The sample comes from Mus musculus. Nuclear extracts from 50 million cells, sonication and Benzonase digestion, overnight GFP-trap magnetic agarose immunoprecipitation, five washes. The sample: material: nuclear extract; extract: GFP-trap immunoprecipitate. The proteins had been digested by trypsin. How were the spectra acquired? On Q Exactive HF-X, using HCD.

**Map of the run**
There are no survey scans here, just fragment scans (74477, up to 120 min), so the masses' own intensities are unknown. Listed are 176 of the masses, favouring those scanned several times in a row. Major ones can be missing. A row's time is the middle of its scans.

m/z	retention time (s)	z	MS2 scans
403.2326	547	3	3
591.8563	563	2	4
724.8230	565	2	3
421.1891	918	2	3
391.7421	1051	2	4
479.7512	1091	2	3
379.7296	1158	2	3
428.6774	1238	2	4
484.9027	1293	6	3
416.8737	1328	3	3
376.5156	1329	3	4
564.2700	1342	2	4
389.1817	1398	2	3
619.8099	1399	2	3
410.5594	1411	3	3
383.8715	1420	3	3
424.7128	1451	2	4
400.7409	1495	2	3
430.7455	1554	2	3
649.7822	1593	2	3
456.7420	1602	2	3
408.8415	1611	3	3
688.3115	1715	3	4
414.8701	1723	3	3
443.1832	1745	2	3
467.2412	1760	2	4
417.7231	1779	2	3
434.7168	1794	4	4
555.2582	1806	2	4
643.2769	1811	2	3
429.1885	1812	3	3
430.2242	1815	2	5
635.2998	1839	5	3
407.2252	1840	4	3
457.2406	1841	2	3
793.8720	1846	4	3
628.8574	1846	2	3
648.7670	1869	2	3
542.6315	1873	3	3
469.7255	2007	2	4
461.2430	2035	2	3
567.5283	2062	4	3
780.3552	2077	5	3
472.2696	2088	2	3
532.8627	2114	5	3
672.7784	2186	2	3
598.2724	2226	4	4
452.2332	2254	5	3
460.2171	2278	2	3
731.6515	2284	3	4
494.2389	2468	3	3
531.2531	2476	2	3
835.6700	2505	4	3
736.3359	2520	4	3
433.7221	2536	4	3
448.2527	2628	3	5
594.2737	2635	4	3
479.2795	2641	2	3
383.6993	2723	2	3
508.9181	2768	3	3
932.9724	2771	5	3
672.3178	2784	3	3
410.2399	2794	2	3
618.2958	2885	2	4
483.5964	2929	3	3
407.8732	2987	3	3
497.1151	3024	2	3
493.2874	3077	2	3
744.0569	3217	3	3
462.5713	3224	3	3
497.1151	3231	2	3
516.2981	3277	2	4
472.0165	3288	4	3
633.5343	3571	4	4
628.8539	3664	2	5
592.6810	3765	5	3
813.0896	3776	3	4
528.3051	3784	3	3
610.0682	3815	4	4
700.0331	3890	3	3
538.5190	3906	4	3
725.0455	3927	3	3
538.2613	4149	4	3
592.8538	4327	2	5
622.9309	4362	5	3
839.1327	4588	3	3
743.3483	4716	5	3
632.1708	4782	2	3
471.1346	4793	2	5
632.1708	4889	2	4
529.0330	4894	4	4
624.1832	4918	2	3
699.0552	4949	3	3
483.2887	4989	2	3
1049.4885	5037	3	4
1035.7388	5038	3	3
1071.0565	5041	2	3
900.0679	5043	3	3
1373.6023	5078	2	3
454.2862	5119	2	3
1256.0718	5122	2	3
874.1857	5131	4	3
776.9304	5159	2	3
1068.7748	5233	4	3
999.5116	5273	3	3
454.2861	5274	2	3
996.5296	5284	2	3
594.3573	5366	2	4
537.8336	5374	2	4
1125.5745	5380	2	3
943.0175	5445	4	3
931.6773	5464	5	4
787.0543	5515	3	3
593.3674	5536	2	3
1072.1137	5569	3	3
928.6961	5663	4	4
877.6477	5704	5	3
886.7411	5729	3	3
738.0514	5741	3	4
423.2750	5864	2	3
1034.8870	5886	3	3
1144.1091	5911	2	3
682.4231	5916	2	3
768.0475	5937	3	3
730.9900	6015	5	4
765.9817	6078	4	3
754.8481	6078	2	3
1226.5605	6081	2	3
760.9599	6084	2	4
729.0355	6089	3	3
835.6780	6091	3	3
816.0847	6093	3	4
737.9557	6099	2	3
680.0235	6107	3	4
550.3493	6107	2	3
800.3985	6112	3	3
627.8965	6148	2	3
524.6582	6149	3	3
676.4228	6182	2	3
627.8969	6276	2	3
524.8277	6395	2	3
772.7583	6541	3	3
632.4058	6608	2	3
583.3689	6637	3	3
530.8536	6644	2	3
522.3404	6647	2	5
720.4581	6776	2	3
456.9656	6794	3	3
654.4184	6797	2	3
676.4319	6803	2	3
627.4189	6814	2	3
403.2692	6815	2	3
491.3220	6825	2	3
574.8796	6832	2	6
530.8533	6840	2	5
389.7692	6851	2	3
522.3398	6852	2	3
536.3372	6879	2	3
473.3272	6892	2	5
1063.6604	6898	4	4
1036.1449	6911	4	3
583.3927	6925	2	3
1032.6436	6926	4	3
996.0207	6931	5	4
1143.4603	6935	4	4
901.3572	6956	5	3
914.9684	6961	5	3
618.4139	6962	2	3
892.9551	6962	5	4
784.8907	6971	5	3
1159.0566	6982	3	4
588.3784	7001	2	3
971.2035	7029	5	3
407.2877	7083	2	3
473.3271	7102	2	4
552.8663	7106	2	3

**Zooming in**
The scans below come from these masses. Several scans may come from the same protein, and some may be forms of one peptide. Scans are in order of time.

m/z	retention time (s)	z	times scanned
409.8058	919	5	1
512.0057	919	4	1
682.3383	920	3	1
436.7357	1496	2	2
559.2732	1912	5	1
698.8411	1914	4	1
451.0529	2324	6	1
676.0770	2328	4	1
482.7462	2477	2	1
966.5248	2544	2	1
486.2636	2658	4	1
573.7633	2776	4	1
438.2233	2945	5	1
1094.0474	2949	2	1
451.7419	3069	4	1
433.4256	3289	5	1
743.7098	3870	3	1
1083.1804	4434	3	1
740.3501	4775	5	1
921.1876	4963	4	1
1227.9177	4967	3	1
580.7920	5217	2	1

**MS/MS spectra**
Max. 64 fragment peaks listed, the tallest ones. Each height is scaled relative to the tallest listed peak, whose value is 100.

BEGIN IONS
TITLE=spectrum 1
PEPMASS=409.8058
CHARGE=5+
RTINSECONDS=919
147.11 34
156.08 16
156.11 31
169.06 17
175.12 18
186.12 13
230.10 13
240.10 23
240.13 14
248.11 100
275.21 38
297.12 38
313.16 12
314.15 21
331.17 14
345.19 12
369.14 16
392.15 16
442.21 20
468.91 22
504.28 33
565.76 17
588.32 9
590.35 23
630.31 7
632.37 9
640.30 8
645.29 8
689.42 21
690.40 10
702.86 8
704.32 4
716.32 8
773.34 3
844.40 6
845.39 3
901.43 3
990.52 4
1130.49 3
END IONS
What it could be:
* QGQQQAGGDGKTEQKGGDKK [0.90]
Marked peaks: 147.11 -> y_1+ | 275.21 -> y_2+ | 504.28 -> y_5+ | 632.37 -> y_6+ | 990.52 -> y_9+ | 588.32 -> y_11++ | 702.86 -> y_14++ | 468.91 -> y_14+++ | 314.15 -> b_3+ | 442.21 -> b_4+ | 169.06 -> b_2-NH3+ | 297.12 -> b_3-NH3+

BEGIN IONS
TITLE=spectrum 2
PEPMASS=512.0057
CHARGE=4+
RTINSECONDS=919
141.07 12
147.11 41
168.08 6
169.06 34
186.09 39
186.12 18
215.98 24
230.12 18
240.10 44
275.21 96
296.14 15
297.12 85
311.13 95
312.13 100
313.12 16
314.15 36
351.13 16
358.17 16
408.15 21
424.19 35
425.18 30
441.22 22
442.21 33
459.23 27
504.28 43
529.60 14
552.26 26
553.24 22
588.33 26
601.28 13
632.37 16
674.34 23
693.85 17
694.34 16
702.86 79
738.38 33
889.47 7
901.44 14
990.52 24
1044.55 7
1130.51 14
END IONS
The same neutral mass as scan 1, in a different charge state and at about the same time. Recurring here: scan 1's b_4+, y_1+, y_2+, y_5+, y_6+, y_9+, y_11++ and y_14++.
What it could be:
* QGQQQAGGDGKTEQKGGDKK [0.99]
Marked peaks: 147.11 -> y_1+ | 275.21 -> y_2+ | 504.28 -> y_5+ | 632.37 -> y_6+ | 889.47 -> y_8+ | 990.52 -> y_9+ | 588.33 -> y_11++ | 674.34 -> y_13++ | 702.86 -> y_14++ | 738.38 -> y_15++ | 186.09 -> b_2+ | 314.15 -> b_3+ | 442.21 -> b_4+ | 693.85 -> y_14-H2O++ | 694.34 -> y_14-NH3++ | 168.08 -> b_2-H2O+ | 169.06 -> b_2-NH3+ | 296.14 -> b_3-H2O+ | 297.12 -> b_3-NH3+ | 424.19 -> b_4-H2O+ | 425.18 -> b_4-NH3+ | 552.26 -> b_5-H2O+ | 553.24 -> b_5-NH3+ | 186.12 -> internal GK | 358.17 -> internal GDGK

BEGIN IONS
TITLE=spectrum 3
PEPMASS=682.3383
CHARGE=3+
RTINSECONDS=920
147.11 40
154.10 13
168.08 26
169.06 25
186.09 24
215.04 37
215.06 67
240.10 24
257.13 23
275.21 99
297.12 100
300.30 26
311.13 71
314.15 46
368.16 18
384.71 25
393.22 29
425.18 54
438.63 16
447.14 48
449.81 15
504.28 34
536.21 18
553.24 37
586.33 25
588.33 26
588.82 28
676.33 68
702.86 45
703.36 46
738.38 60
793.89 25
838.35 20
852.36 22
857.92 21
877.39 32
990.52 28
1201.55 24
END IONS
Same neutral mass as scan 1, at another charge and at about the same time. The peaks in common include that scan's b_3+, y_1+, y_2+, y_5+, y_9+, y_11++ and y_14++.
What it could be:
* QGQQQAGGDGKTEQKGGDKK [0.90]
Marked peaks: 147.11 -> y_1+ | 275.21 -> y_2+ | 504.28 -> y_5+ | 990.52 -> y_9+ | 588.33 -> y_11++ | 702.86 -> y_14++ | 738.38 -> y_15++ | 186.09 -> b_2+ | 314.15 -> b_3+ | 793.89 -> y_16-NH3++ | 857.92 -> y_17-NH3++ | 168.08 -> b_2-H2O+ | 169.06 -> b_2-NH3+ | 297.12 -> b_3-NH3+ | 425.18 -> b_4-NH3+ | 553.24 -> b_5-NH3+ | 852.36 -> b_9-H2O+ | 877.39 -> b_18-NH3++ | 676.33 -> precursor-H2O+++ | 257.13 -> internal QQ | 588.82 -> y_11++ iso1 | 703.36 -> y_14++ iso1

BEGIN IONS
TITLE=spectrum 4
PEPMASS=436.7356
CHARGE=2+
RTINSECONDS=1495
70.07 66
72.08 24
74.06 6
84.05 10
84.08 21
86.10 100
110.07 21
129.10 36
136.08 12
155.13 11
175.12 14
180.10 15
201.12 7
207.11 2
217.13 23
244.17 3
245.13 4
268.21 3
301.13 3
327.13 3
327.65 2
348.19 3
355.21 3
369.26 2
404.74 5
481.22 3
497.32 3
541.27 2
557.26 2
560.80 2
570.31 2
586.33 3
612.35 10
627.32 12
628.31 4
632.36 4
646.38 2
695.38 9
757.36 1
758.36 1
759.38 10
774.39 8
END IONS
What it could be:
* IM[+15.9949]DQTLK[+8.0142] [0.90]
Marked peaks: 155.13 -> y_1+ | 268.21 -> y_2+ | 369.26 -> y_3+ | 497.32 -> y_4+ | 612.35 -> y_5+ | 759.38 -> y_6+ | 695.38 -> y_6-CH4SO+ | 404.74 -> precursor-CH4SO++ | 74.06 -> imm T | 84.05 -> imm Q-NH3 | 86.10 -> imm L/I

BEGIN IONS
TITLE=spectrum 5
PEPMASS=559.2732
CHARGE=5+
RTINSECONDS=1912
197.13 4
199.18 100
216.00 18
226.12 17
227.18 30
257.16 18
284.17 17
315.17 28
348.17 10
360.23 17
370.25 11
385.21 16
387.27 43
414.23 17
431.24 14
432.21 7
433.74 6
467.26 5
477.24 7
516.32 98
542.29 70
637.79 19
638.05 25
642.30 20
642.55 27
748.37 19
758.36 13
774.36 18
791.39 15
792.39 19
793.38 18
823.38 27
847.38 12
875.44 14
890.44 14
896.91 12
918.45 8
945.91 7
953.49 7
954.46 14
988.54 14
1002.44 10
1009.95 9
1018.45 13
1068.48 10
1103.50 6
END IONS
What it could be:
* LLTSDKVENFSEEHEKNSHHFHK [0.90]
Marked peaks: 284.17 -> y_2+ | 431.24 -> y_3+ | 792.39 -> y_6+ | 823.38 -> y_13++ | 896.91 -> y_14++ | 1018.45 -> y_16++ | 793.38 -> y_19+++ | 227.18 -> b_2+ | 774.36 -> y_6-H2O+ | 642.30 -> y_10-NH3++ | 1009.95 -> y_16-NH3++ | 199.18 -> a_2+

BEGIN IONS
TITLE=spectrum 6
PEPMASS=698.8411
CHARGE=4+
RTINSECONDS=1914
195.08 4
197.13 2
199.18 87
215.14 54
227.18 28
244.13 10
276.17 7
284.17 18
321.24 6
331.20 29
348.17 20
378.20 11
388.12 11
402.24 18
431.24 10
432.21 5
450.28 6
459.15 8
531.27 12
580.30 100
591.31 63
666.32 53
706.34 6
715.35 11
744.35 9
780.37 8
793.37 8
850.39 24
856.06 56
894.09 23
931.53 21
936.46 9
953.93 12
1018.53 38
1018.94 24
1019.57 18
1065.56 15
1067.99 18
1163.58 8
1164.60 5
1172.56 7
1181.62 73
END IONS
The same neutral mass as scan 5, at another charge and at about the same time. Shared peaks include that scan's b_2+, y_2+, y_3+ and y_19+++.
What it could be:
* LLTSDKVENFSEEHEKNSHHFHK [0.90]
Marked peaks: 284.17 -> y_2+ | 431.24 -> y_3+ | 1163.58 -> y_9+ | 715.35 -> y_11++ | 953.93 -> y_15++ | 1067.99 -> y_17++ | 793.37 -> y_19+++ | 856.06 -> y_21+++ | 227.18 -> b_2+ | 706.34 -> y_11-H2O++ | 1172.56 -> b_20-H2O++ | 199.18 -> a_2+ | 432.21 -> internal TSDK
Probably mixed in: TIYSSSNLKAPSK, charge 2, m/z 698.38; its peaks: 215.14 -> b_2+ | 331.20 -> y_3+ | 378.20 -> b_3+ | 402.24 -> y_4+ | 1065.56 -> b_10+ | 1181.62 -> y_11+

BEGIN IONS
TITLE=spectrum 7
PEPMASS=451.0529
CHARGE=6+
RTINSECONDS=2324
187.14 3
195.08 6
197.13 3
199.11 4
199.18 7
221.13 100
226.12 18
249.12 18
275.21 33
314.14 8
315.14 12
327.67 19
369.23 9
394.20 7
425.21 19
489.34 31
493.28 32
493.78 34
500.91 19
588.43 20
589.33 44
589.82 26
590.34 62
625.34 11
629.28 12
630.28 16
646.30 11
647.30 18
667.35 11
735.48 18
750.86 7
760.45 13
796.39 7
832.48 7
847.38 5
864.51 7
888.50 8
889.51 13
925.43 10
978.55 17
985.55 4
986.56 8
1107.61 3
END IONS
What it could be:
* RPREDHGRGYFEYIEENKYSR [0.90]
Marked peaks: 425.21 -> y_3+ | 667.35 -> y_5+ | 796.39 -> y_6+ | 925.43 -> y_7+ | 327.67 -> b_5++ | 750.86 -> b_12++ | 500.91 -> b_12+++

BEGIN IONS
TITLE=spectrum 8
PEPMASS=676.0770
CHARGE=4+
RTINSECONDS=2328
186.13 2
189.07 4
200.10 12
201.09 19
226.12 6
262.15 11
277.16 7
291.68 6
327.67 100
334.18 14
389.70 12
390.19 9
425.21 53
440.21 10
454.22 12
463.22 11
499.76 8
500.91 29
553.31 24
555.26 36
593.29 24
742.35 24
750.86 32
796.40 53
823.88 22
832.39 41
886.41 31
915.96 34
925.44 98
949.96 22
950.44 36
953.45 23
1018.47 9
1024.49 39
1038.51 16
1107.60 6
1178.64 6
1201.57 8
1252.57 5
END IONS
Same neutral mass as scan 7, at another charge and at about the same time. Shared peaks include scan 7's b_5++, b_12++, b_12+++, y_3+, y_6+ and y_7+.
What it could be:
* RPREDHGRGYFEYIEENKYSR [0.90]
Marked peaks: 262.15 -> y_2+ | 425.21 -> y_3+ | 553.31 -> y_4+ | 277.16 -> y_4++ | 334.18 -> y_5++ | 796.40 -> y_6+ | 925.44 -> y_7+ | 463.22 -> y_7++ | 1038.51 -> y_8+ | 1201.57 -> y_9+ | 1024.49 -> y_16++ | 327.67 -> b_5++ | 750.86 -> b_12++ | 500.91 -> b_12+++ | 832.39 -> b_13++ | 555.26 -> b_13+++ | 953.45 -> b_15++ | 389.70 -> y_6-H2O++ | 390.19 -> y_6-NH3++ | 454.22 -> y_7-H2O++ | 742.35 -> b_12-NH3++ | 823.88 -> b_13-NH3++

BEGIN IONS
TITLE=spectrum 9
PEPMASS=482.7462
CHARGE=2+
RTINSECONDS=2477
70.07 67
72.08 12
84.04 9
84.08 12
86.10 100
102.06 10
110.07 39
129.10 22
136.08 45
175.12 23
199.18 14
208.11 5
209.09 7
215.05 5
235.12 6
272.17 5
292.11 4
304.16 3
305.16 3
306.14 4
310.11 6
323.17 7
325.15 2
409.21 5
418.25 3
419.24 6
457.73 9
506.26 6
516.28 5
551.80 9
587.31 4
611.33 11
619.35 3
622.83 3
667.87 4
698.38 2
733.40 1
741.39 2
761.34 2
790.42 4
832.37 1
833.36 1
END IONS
What it could be:
* SSGNSLFPR [0.99]
Marked peaks: 175.12 -> y_1+ | 272.17 -> y_2+ | 419.24 -> y_3+ | 619.35 -> y_5+ | 733.40 -> y_6+ | 790.42 -> y_7+ | 70.07 -> imm P | 86.10 -> imm L/I

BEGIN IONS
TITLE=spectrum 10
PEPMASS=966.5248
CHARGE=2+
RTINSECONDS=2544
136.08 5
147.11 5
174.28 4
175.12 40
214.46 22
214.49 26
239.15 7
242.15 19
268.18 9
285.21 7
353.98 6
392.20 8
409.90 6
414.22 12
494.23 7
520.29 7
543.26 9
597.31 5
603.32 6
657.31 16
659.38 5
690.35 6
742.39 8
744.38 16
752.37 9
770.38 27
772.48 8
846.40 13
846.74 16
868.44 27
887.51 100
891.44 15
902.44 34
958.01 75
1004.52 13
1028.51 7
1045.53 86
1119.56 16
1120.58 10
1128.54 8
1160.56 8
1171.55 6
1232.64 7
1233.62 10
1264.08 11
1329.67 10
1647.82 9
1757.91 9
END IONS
What it could be:
* KRNFILDQTNVSAAAQR [0.90]
Marked peaks: 175.12 -> y_1+ | 603.32 -> y_6+ | 1045.53 -> y_10+ | 1160.56 -> y_11+ | 1647.82 -> y_15+ | 285.21 -> b_2+ | 772.48 -> b_6+ | 887.51 -> b_7+ | 1757.91 -> b_16+ | 1028.51 -> y_10-NH3+ | 268.18 -> b_2-NH3+ | 958.01 -> precursor-NH3++

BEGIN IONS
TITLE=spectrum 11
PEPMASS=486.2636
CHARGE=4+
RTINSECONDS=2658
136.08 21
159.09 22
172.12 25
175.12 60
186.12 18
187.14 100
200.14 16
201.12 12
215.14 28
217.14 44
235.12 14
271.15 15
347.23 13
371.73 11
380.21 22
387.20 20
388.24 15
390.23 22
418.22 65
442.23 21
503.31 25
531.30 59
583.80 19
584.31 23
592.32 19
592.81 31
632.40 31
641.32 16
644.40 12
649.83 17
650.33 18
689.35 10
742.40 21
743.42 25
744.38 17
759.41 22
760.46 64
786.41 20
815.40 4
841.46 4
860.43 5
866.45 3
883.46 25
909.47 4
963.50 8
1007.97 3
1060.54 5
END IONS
What it could be:
* RNFILDQT[-18.0106]NVSAAAQRR [0.85]
* anything else [0.15]
Marked peaks: 175.12 -> y_1+ | 201.12 -> y_5+++ | 649.83 -> y_12++ | 271.15 -> b_2+ | 418.22 -> b_3+ | 531.30 -> b_4+ | 644.40 -> b_5+ | 759.41 -> b_6+ | 380.21 -> b_6++ | 592.32 -> b_10++ | 742.40 -> b_14++ | 841.46 -> y_8-NH3+ | 641.32 -> y_12-NH3++ | 583.80 -> b_10-NH3++ | 390.23 -> a_3+ | 503.31 -> a_4+ | 650.33 -> y_12++ iso1

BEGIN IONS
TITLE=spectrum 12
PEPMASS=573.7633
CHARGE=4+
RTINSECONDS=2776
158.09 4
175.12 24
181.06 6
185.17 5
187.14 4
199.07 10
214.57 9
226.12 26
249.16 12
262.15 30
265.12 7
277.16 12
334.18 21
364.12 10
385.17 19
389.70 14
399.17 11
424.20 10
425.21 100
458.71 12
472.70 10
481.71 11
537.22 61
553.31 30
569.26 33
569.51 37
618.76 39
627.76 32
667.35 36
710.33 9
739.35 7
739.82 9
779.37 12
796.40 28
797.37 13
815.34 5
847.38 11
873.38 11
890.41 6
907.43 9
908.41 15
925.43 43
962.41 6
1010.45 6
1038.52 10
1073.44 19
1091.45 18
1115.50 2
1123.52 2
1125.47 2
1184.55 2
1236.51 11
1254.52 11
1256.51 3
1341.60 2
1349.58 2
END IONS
Relative to scan 7, the neutral mass is about 409.25 Da lighter. The peaks in common include scan 7's y_3+, y_5+, y_6+ and y_7+.
What it could be:
* EDHGRGYFEYIEENKYSR [0.99]
Marked peaks: 175.12 -> y_1+ | 262.15 -> y_2+ | 425.21 -> y_3+ | 553.31 -> y_4+ | 277.16 -> y_4++ | 667.35 -> y_5+ | 334.18 -> y_5++ | 796.40 -> y_6+ | 925.43 -> y_7+ | 1038.52 -> y_8+ | 739.35 -> y_11++ | 815.34 -> b_7+ | 962.41 -> b_8+ | 481.71 -> b_8++ | 1091.45 -> b_9+ | 1254.52 -> b_10+ | 627.76 -> b_10++ | 158.09 -> y_1-NH3+ | 779.37 -> y_6-NH3+ | 389.70 -> y_6-H2O++ | 907.43 -> y_7-H2O+ | 908.41 -> y_7-NH3+ | 364.12 -> b_3-H2O+ | 399.17 -> b_7-H2O++ | 472.70 -> b_8-H2O++ | 1073.44 -> b_9-H2O+ | 537.22 -> b_9-H2O++ | 1236.51 -> b_10-H2O+ | 618.76 -> b_10-H2O++ | 739.82 -> b_12-H2O++ | 569.26 -> precursor-H2O++++ | 569.51 -> precursor-NH3++++

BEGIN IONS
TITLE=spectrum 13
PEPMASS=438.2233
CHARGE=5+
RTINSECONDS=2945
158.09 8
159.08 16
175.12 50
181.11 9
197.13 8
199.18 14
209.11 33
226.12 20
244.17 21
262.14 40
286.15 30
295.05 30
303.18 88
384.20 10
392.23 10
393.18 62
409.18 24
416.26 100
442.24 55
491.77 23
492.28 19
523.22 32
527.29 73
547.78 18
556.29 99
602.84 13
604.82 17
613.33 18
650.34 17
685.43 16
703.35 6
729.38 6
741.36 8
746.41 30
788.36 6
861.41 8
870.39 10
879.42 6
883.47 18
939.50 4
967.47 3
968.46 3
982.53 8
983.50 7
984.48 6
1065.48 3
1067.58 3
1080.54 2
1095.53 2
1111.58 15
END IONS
What it could be:
* HAAENPGKYNILGTNTIMDK [0.90]
Marked peaks: 262.14 -> y_2+ | 393.18 -> y_3+ | 879.42 -> y_8+ | 209.11 -> b_2+ | 409.18 -> b_4+ | 523.22 -> b_5+ | 968.46 -> b_9+ | 703.35 -> y_6-H2O+ | 861.41 -> y_8-H2O+ | 788.36 -> b_8-NH3+ | 1065.48 -> b_10-NH3+
Probably mixed in: KIEEVFHVEPQLQR, charge 4, m/z 438.74; its peaks: 175.12 -> y_1+ | 303.18 -> y_2+ | 416.26 -> y_3+ | 746.41 -> b_6+ | 883.47 -> b_7+ | 982.53 -> b_8+ | 1111.58 -> b_9+

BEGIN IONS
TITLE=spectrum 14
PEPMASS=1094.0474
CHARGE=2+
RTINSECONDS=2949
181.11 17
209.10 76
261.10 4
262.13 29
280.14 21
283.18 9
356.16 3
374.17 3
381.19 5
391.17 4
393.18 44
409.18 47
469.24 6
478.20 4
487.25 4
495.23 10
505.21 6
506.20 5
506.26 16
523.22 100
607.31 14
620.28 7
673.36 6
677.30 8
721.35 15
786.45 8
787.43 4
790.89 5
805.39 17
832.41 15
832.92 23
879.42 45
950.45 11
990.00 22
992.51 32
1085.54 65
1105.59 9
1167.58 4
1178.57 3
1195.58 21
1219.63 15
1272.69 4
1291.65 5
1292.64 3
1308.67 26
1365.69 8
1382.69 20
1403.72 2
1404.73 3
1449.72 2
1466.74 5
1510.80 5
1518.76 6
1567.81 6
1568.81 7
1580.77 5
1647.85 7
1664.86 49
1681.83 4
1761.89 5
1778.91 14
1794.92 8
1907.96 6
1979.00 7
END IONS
The same neutral mass as scan 13, at another charge and at about the same time. Shared peaks include scan 13's b_2+, b_4+, b_5+, y_3+ and y_8+.
What it could be:
* HAAENPGKYNILGTNTIMDK [0.99]
Marked peaks: 393.18 -> y_3+ | 506.26 -> y_4+ | 607.31 -> y_5+ | 721.35 -> y_6+ | 879.42 -> y_8+ | 992.51 -> y_9+ | 1105.59 -> y_10+ | 1219.63 -> y_11+ | 1382.69 -> y_12+ | 1510.80 -> y_13+ | 1567.81 -> y_14+ | 1664.86 -> y_15+ | 1778.91 -> y_16+ | 1907.96 -> y_17+ | 1979.00 -> y_18+ | 990.00 -> y_18++ | 209.10 -> b_2+ | 280.14 -> b_3+ | 409.18 -> b_4+ | 523.22 -> b_5+ | 620.28 -> b_6+ | 677.30 -> b_7+ | 805.39 -> b_8+ | 1195.58 -> b_11+ | 1308.67 -> b_12+ | 1365.69 -> b_13+ | 1466.74 -> b_14+ | 1580.77 -> b_15+ | 790.89 -> b_15++ | 1681.83 -> b_16+ | 1794.92 -> b_17+ | 1647.85 -> y_15-NH3+ | 1761.89 -> y_16-NH3+ | 262.13 -> b_3-H2O+ | 391.17 -> b_4-H2O+ | 505.21 -> b_5-H2O+ | 506.20 -> b_5-NH3+ | 950.45 -> b_9-H2O+ | 1178.57 -> b_11-NH3+ | 1291.65 -> b_12-NH3+ | 832.41 -> b_16-H2O++ | 181.11 -> a_2+ | 381.19 -> a_4+ | 495.23 -> a_5+ | 1167.58 -> a_11+ | 1085.54 -> precursor-NH3++ | 283.18 -> internal PGK | 374.17 -> internal GTNT | 673.36 -> internal PGKYNI | 832.92 -> b_16-H2O++ iso1 | 1568.81 -> y_14+ iso1

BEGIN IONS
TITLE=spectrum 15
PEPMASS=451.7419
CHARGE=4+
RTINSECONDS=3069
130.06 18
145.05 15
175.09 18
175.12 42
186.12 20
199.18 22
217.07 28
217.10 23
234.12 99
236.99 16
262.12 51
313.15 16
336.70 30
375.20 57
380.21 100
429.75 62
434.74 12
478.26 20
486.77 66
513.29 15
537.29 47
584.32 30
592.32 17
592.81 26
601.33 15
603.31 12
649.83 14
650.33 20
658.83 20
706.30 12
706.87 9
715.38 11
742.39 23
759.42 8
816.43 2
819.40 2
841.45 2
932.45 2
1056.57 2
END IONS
What it could be:
* NFILDQTNVSAAAQRR [0.99]
Marked peaks: 175.12 -> y_1+ | 336.70 -> y_6++ | 759.42 -> y_7+ | 380.21 -> y_7++ | 429.75 -> y_8++ | 486.77 -> y_9++ | 537.29 -> y_10++ | 601.33 -> y_11++ | 658.83 -> y_12++ | 715.38 -> y_13++ | 262.12 -> b_2+ | 375.20 -> b_3+ | 603.31 -> b_5+ | 513.29 -> y_4-NH3+ | 742.39 -> y_7-NH3+ | 478.26 -> y_9-NH3++ | 592.32 -> y_11-H2O++ | 592.81 -> y_11-NH3++ | 649.83 -> y_12-H2O++ | 650.33 -> y_12-NH3++ | 706.87 -> y_13-NH3++ | 234.12 -> a_2+

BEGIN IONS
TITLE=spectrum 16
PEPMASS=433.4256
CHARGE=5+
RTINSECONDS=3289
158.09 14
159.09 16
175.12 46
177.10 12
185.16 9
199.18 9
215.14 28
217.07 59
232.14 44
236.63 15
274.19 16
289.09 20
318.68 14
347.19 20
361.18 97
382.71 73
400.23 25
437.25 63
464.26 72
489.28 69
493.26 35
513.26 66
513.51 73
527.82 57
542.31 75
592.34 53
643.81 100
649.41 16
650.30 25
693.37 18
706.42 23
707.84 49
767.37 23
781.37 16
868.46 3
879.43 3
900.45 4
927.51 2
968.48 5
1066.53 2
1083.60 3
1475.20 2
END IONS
What it could be:
* LDDRIIRTDWDAGFKEGR [0.90]
Marked peaks: 175.12 -> y_1+ | 232.14 -> y_2+ | 361.18 -> y_3+ | 489.28 -> y_4+ | 318.68 -> y_5++ | 693.37 -> y_6+ | 347.19 -> y_6++ | 382.71 -> y_7++ | 879.43 -> y_8+ | 158.09 -> y_1-NH3+ | 236.63 -> y_4-NH3++ | 767.37 -> y_13-NH3++ | 159.09 -> imm W

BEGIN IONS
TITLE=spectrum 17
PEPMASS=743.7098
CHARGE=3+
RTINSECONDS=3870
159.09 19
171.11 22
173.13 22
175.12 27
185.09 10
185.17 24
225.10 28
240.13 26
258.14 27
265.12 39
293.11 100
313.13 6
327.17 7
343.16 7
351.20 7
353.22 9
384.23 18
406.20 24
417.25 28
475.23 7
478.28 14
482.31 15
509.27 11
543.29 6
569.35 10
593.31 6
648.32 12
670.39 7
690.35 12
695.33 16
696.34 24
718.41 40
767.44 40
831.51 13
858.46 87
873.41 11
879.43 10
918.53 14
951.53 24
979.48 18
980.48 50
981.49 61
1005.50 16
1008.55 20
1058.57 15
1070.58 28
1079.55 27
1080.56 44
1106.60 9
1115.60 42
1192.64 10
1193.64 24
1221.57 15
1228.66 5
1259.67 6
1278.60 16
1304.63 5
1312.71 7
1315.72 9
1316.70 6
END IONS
What it could be:
* TGRDLFSLDSEGPSPTSPPLR [0.99]
Marked peaks: 175.12 -> y_1+ | 482.31 -> y_4+ | 569.35 -> y_5+ | 670.39 -> y_6+ | 767.44 -> y_7+ | 384.23 -> y_7++ | 951.53 -> y_9+ | 1008.55 -> y_10+ | 543.29 -> b_5+ | 690.35 -> b_6+ | 1005.50 -> b_9+ | 1221.57 -> b_11+ | 1278.60 -> b_12+

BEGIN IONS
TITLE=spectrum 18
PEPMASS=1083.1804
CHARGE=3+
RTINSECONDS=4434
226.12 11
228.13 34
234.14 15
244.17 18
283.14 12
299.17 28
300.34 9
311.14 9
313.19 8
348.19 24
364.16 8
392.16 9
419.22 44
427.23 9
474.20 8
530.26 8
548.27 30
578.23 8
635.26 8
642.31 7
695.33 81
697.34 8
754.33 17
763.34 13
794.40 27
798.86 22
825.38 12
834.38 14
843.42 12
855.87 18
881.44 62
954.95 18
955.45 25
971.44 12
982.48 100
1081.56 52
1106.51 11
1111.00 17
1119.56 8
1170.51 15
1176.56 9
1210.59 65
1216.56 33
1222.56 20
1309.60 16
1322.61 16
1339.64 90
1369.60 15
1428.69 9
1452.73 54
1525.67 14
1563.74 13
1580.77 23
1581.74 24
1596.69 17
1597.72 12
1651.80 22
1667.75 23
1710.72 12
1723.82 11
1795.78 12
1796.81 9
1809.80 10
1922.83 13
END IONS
What it could be:
* NLAQGKGSSYSESSEAAQLEEVTSVFEANSK [0.99]
Marked peaks: 234.14 -> y_2+ | 348.19 -> y_3+ | 419.22 -> y_4+ | 548.27 -> y_5+ | 695.33 -> y_6+ | 794.40 -> y_7+ | 881.44 -> y_8+ | 982.48 -> y_9+ | 1081.56 -> y_10+ | 1210.59 -> y_11+ | 1339.64 -> y_12+ | 1452.73 -> y_13+ | 1580.77 -> y_14+ | 1651.80 -> y_15+ | 228.13 -> b_2+ | 299.17 -> b_3+ | 427.23 -> b_4+ | 843.42 -> b_9+ | 1222.56 -> b_12+ | 1309.60 -> b_13+ | 1525.67 -> b_15+ | 763.34 -> b_15++ | 1596.69 -> b_16+ | 798.86 -> b_16++ | 1667.75 -> b_17+ | 834.38 -> b_17++ | 954.95 -> b_19++ | 530.26 -> y_5-H2O+ | 1322.61 -> y_12-NH3+ | 1563.74 -> y_14-NH3+ | 754.33 -> b_15-H2O++ | 825.38 -> b_17-H2O++ | 313.19 -> internal LAQ | 955.45 -> b_19++ iso1

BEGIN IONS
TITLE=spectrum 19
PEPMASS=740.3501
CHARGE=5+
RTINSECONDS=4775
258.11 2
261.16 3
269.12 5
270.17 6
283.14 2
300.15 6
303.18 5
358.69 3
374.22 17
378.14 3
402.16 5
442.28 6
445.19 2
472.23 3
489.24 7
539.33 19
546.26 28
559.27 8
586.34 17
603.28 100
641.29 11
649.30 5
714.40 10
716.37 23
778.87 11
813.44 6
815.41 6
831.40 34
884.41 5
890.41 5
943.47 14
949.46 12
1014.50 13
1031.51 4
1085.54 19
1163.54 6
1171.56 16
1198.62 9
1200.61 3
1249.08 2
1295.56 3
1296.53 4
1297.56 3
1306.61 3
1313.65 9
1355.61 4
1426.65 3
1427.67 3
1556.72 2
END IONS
What it could be:
* ADLMDRLQAALDNEAGGRPAM[+15.9949]EPGNGSLDLGGDAAGR [0.98]
Marked peaks: 303.18 -> y_3+ | 374.22 -> y_4+ | 489.24 -> y_5+ | 546.26 -> y_6+ | 603.28 -> y_7+ | 716.37 -> y_8+ | 358.69 -> y_8++ | 831.40 -> y_9+ | 1031.51 -> y_11+ | 300.15 -> b_3+ | 815.41 -> b_7+ | 943.47 -> b_8+ | 472.23 -> b_8++ | 1014.50 -> b_9+ | 1085.54 -> b_10+ | 1198.62 -> b_11+ | 1313.65 -> b_12+ | 778.87 -> b_14++ | 949.46 -> b_18++ | 1171.56 -> b_22++ | 258.11 -> internal EAG | 269.12 -> internal PGN

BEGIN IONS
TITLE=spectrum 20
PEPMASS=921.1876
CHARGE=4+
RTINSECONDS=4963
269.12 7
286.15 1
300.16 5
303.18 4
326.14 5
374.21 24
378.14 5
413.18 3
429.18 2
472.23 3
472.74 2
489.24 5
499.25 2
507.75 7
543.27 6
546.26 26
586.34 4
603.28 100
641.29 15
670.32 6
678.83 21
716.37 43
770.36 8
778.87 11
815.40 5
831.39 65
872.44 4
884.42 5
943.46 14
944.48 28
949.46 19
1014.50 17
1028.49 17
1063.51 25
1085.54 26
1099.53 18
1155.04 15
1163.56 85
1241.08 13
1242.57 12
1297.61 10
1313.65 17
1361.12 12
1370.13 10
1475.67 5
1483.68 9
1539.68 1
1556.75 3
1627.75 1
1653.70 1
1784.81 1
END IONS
Against scan 19, this peptide measures about 15.99 Da lighter. Recurring here: scan 19's b_18++, y_3+, y_4+, y_5+, y_6+, y_7+, y_8+ and y_9+. Shifted by that mass, divided by the ion's charge: scan 19's b_22++ to 1163.56.
What it could be:
* ADLMDRLQAALDNEAGGRPAMEPGNGSLDLGGDAAGR [0.99]
Marked peaks: 303.18 -> y_3+ | 374.21 -> y_4+ | 489.24 -> y_5+ | 546.26 -> y_6+ | 603.28 -> y_7+ | 716.37 -> y_8+ | 831.39 -> y_9+ | 944.48 -> y_10+ | 472.74 -> y_10++ | 678.83 -> y_15++ | 1784.81 -> y_19+ | 1063.51 -> y_23++ | 1242.57 -> y_26++ | 1370.13 -> y_29++ | 300.16 -> b_3+ | 815.40 -> b_7+ | 943.46 -> b_8+ | 1014.50 -> b_9+ | 507.75 -> b_9++ | 1085.54 -> b_10+ | 543.27 -> b_10++ | 1313.65 -> b_12+ | 1556.75 -> b_14+ | 778.87 -> b_14++ | 1627.75 -> b_15+ | 949.46 -> b_18++ | 1163.56 -> b_22++ | 1297.61 -> b_25++ | 884.42 -> b_26+++ | 1483.68 -> b_29++ | 286.15 -> y_3-NH3+ | 670.32 -> y_15-NH3++ | 770.36 -> b_14-NH3++ | 1155.04 -> b_22-NH3++ | 1361.12 -> b_27-NH3++ | 269.12 -> internal PGN | 326.14 -> internal PGNG | 413.18 -> internal PGNGS

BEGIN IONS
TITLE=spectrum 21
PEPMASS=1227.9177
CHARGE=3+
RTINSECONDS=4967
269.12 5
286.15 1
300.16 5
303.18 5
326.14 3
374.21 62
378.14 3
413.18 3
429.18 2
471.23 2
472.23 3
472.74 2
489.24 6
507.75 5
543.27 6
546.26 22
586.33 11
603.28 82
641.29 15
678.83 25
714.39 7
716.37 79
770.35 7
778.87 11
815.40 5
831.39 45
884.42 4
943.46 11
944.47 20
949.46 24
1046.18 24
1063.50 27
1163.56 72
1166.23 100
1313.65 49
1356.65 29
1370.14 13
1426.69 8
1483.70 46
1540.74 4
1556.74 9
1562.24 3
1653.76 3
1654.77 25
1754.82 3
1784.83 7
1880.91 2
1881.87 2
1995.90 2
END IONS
The same neutral mass as scan 20, at another charge and at about the same time. The peaks in common include scan 20's y_8+, y_9+, y_10+, y_10++, y_15++, y_19+, y_23++ and y_29++.
What it could be:
* ADLMDRLQAALDNEAGGRPAMEPGNGSLDLGGDAAGR [0.90]
Marked peaks: 303.18 -> y_3+ | 374.21 -> y_4+ | 489.24 -> y_5+ | 546.26 -> y_6+ | 603.28 -> y_7+ | 716.37 -> y_8+ | 831.39 -> y_9+ | 944.47 -> y_10+ | 472.74 -> y_10++ | 1356.65 -> y_15+ | 678.83 -> y_15++ | 1784.83 -> y_19+ | 1063.50 -> y_23++ | 1370.14 -> y_29++ | 300.16 -> b_3+ | 815.40 -> b_7+ | 943.46 -> b_8+ | 507.75 -> b_9++ | 543.27 -> b_10++ | 1313.65 -> b_12+ | 1556.74 -> b_14+ | 778.87 -> b_14++ | 949.46 -> b_18++ | 1654.77 -> b_33++ | 286.15 -> y_3-NH3+ | 471.23 -> y_5-H2O+ | 770.35 -> b_14-NH3++ | 269.12 -> internal PGN | 326.14 -> internal PGNG | 413.18 -> internal PGNGS | 429.18 -> internal PAME

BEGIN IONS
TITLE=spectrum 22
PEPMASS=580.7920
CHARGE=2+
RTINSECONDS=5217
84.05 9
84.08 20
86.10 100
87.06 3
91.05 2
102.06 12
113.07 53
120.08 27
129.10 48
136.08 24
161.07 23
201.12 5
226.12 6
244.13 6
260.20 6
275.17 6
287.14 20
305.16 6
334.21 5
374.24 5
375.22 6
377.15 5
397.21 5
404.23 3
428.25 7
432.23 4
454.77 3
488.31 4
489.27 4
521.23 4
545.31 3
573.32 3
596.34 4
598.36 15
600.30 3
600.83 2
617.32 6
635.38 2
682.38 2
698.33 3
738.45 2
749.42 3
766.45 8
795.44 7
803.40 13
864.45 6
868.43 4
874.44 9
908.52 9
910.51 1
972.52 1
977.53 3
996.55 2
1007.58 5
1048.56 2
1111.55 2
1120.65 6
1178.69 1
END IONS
What it could be:
* [+42.0106]-MLAWQDVGAK [0.99]
Marked peaks: 275.17 -> y_3+ | 374.24 -> y_4+ | 489.27 -> y_5+ | 617.32 -> y_6+ | 803.40 -> y_7+ | 874.44 -> y_8+ | 287.14 -> b_2+ | 129.10 -> y_1-H2O+ | 201.12 -> y_2-NH3+ | 600.30 -> y_6-NH3+ | 84.05 -> imm Q-NH3 | 84.08 -> imm K-NH3 | 86.10 -> imm L/I
Probably mixed in: GLKEGIPALDNFLDKL, charge 3, m/z 581.66; its peaks: 260.20 -> y_2+ | 375.22 -> y_3+ | 428.25 -> b_4+ | 488.31 -> y_4+ | 598.36 -> b_6+ | 749.42 -> y_6+ | 766.45 -> b_8+ | 864.45 -> y_7+ | 977.53 -> y_8+

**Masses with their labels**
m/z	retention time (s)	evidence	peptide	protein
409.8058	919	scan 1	QGQQQAGGDGKTEQKGGDKK	Hnrnpu
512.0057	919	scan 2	QGQQQAGGDGKTEQKGGDKK	Hnrnpu
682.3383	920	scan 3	QGQQQAGGDGKTEQKGGDKK	Hnrnpu
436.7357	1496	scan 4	IM[+15.9949]DQTLK[+8.0142]	Tpm1
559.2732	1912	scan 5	LLTSDKVENFSEEHEKNSHHFHK	Wapl
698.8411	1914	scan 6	LLTSDKVENFSEEHEKNSHHFHK	Wapl
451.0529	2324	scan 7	RPREDHGRGYFEYIEENKYSR	Hnrnpu
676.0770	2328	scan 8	RPREDHGRGYFEYIEENKYSR	Hnrnpu
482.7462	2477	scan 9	SSGNSLFPR	Pagr1a
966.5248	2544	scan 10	KRNFILDQTNVSAAAQR	Hnrnpu
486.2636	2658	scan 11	RNFILDQT[-18.0106]NVSAAAQRR	Hnrnpu
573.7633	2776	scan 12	EDHGRGYFEYIEENKYSR	Hnrnpu
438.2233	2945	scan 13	HAAENPGKYNILGTNTIMDK	Hnrnpu
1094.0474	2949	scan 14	HAAENPGKYNILGTNTIMDK	Hnrnpu
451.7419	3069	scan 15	NFILDQTNVSAAAQRR	Hnrnpu
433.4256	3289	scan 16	LDDRIIRTDWDAGFKEGR	Ncbp2
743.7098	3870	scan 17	TGRDLFSLDSEGPSPTSPPLR	Pagr1a
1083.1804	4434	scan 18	NLAQGKGSSYSESSEAAQLEEVTSVFEANSK	Wapl
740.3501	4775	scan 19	ADLMDRLQAALDNEAGGRPAM[+15.9949]EPGNGSLDLGGDAAGR	Hnrnpu
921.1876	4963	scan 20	ADLMDRLQAALDNEAGGRPAMEPGNGSLDLGGDAAGR	Hnrnpu
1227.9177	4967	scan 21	ADLMDRLQAALDNEAGGRPAMEPGNGSLDLGGDAAGR	Hnrnpu
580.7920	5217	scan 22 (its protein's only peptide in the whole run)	[+42.0106]-MLAWQDVGAK	Nkx1-2 (rests on one peptide)

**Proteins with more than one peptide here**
- Scans 1, 2, 3, 7, 8, 10, 11, 12, 13, 14, 15, 19, 20 and 21: 8 peptides of Heterogeneous nuclear ribonucleoprotein U (Hnrnpu, Q8VEK3). These scans cover residues 32-68, 200-219, 224-244, 493-512 and 550-567 of its 800 residues.
- Scans 5, 6 and 18: 2 peptides of Wings apart-like protein homolog (Wapl, Q65Z40). These scans cover residues 88-118 and 163-185 of its 1200 residues.
- Scans 9 and 17: 2 peptides of PAXIP1-associated glutamate-rich protein 1A (Pagr1a, Q99L02). These scans cover residues 220-249 of its 253 residues.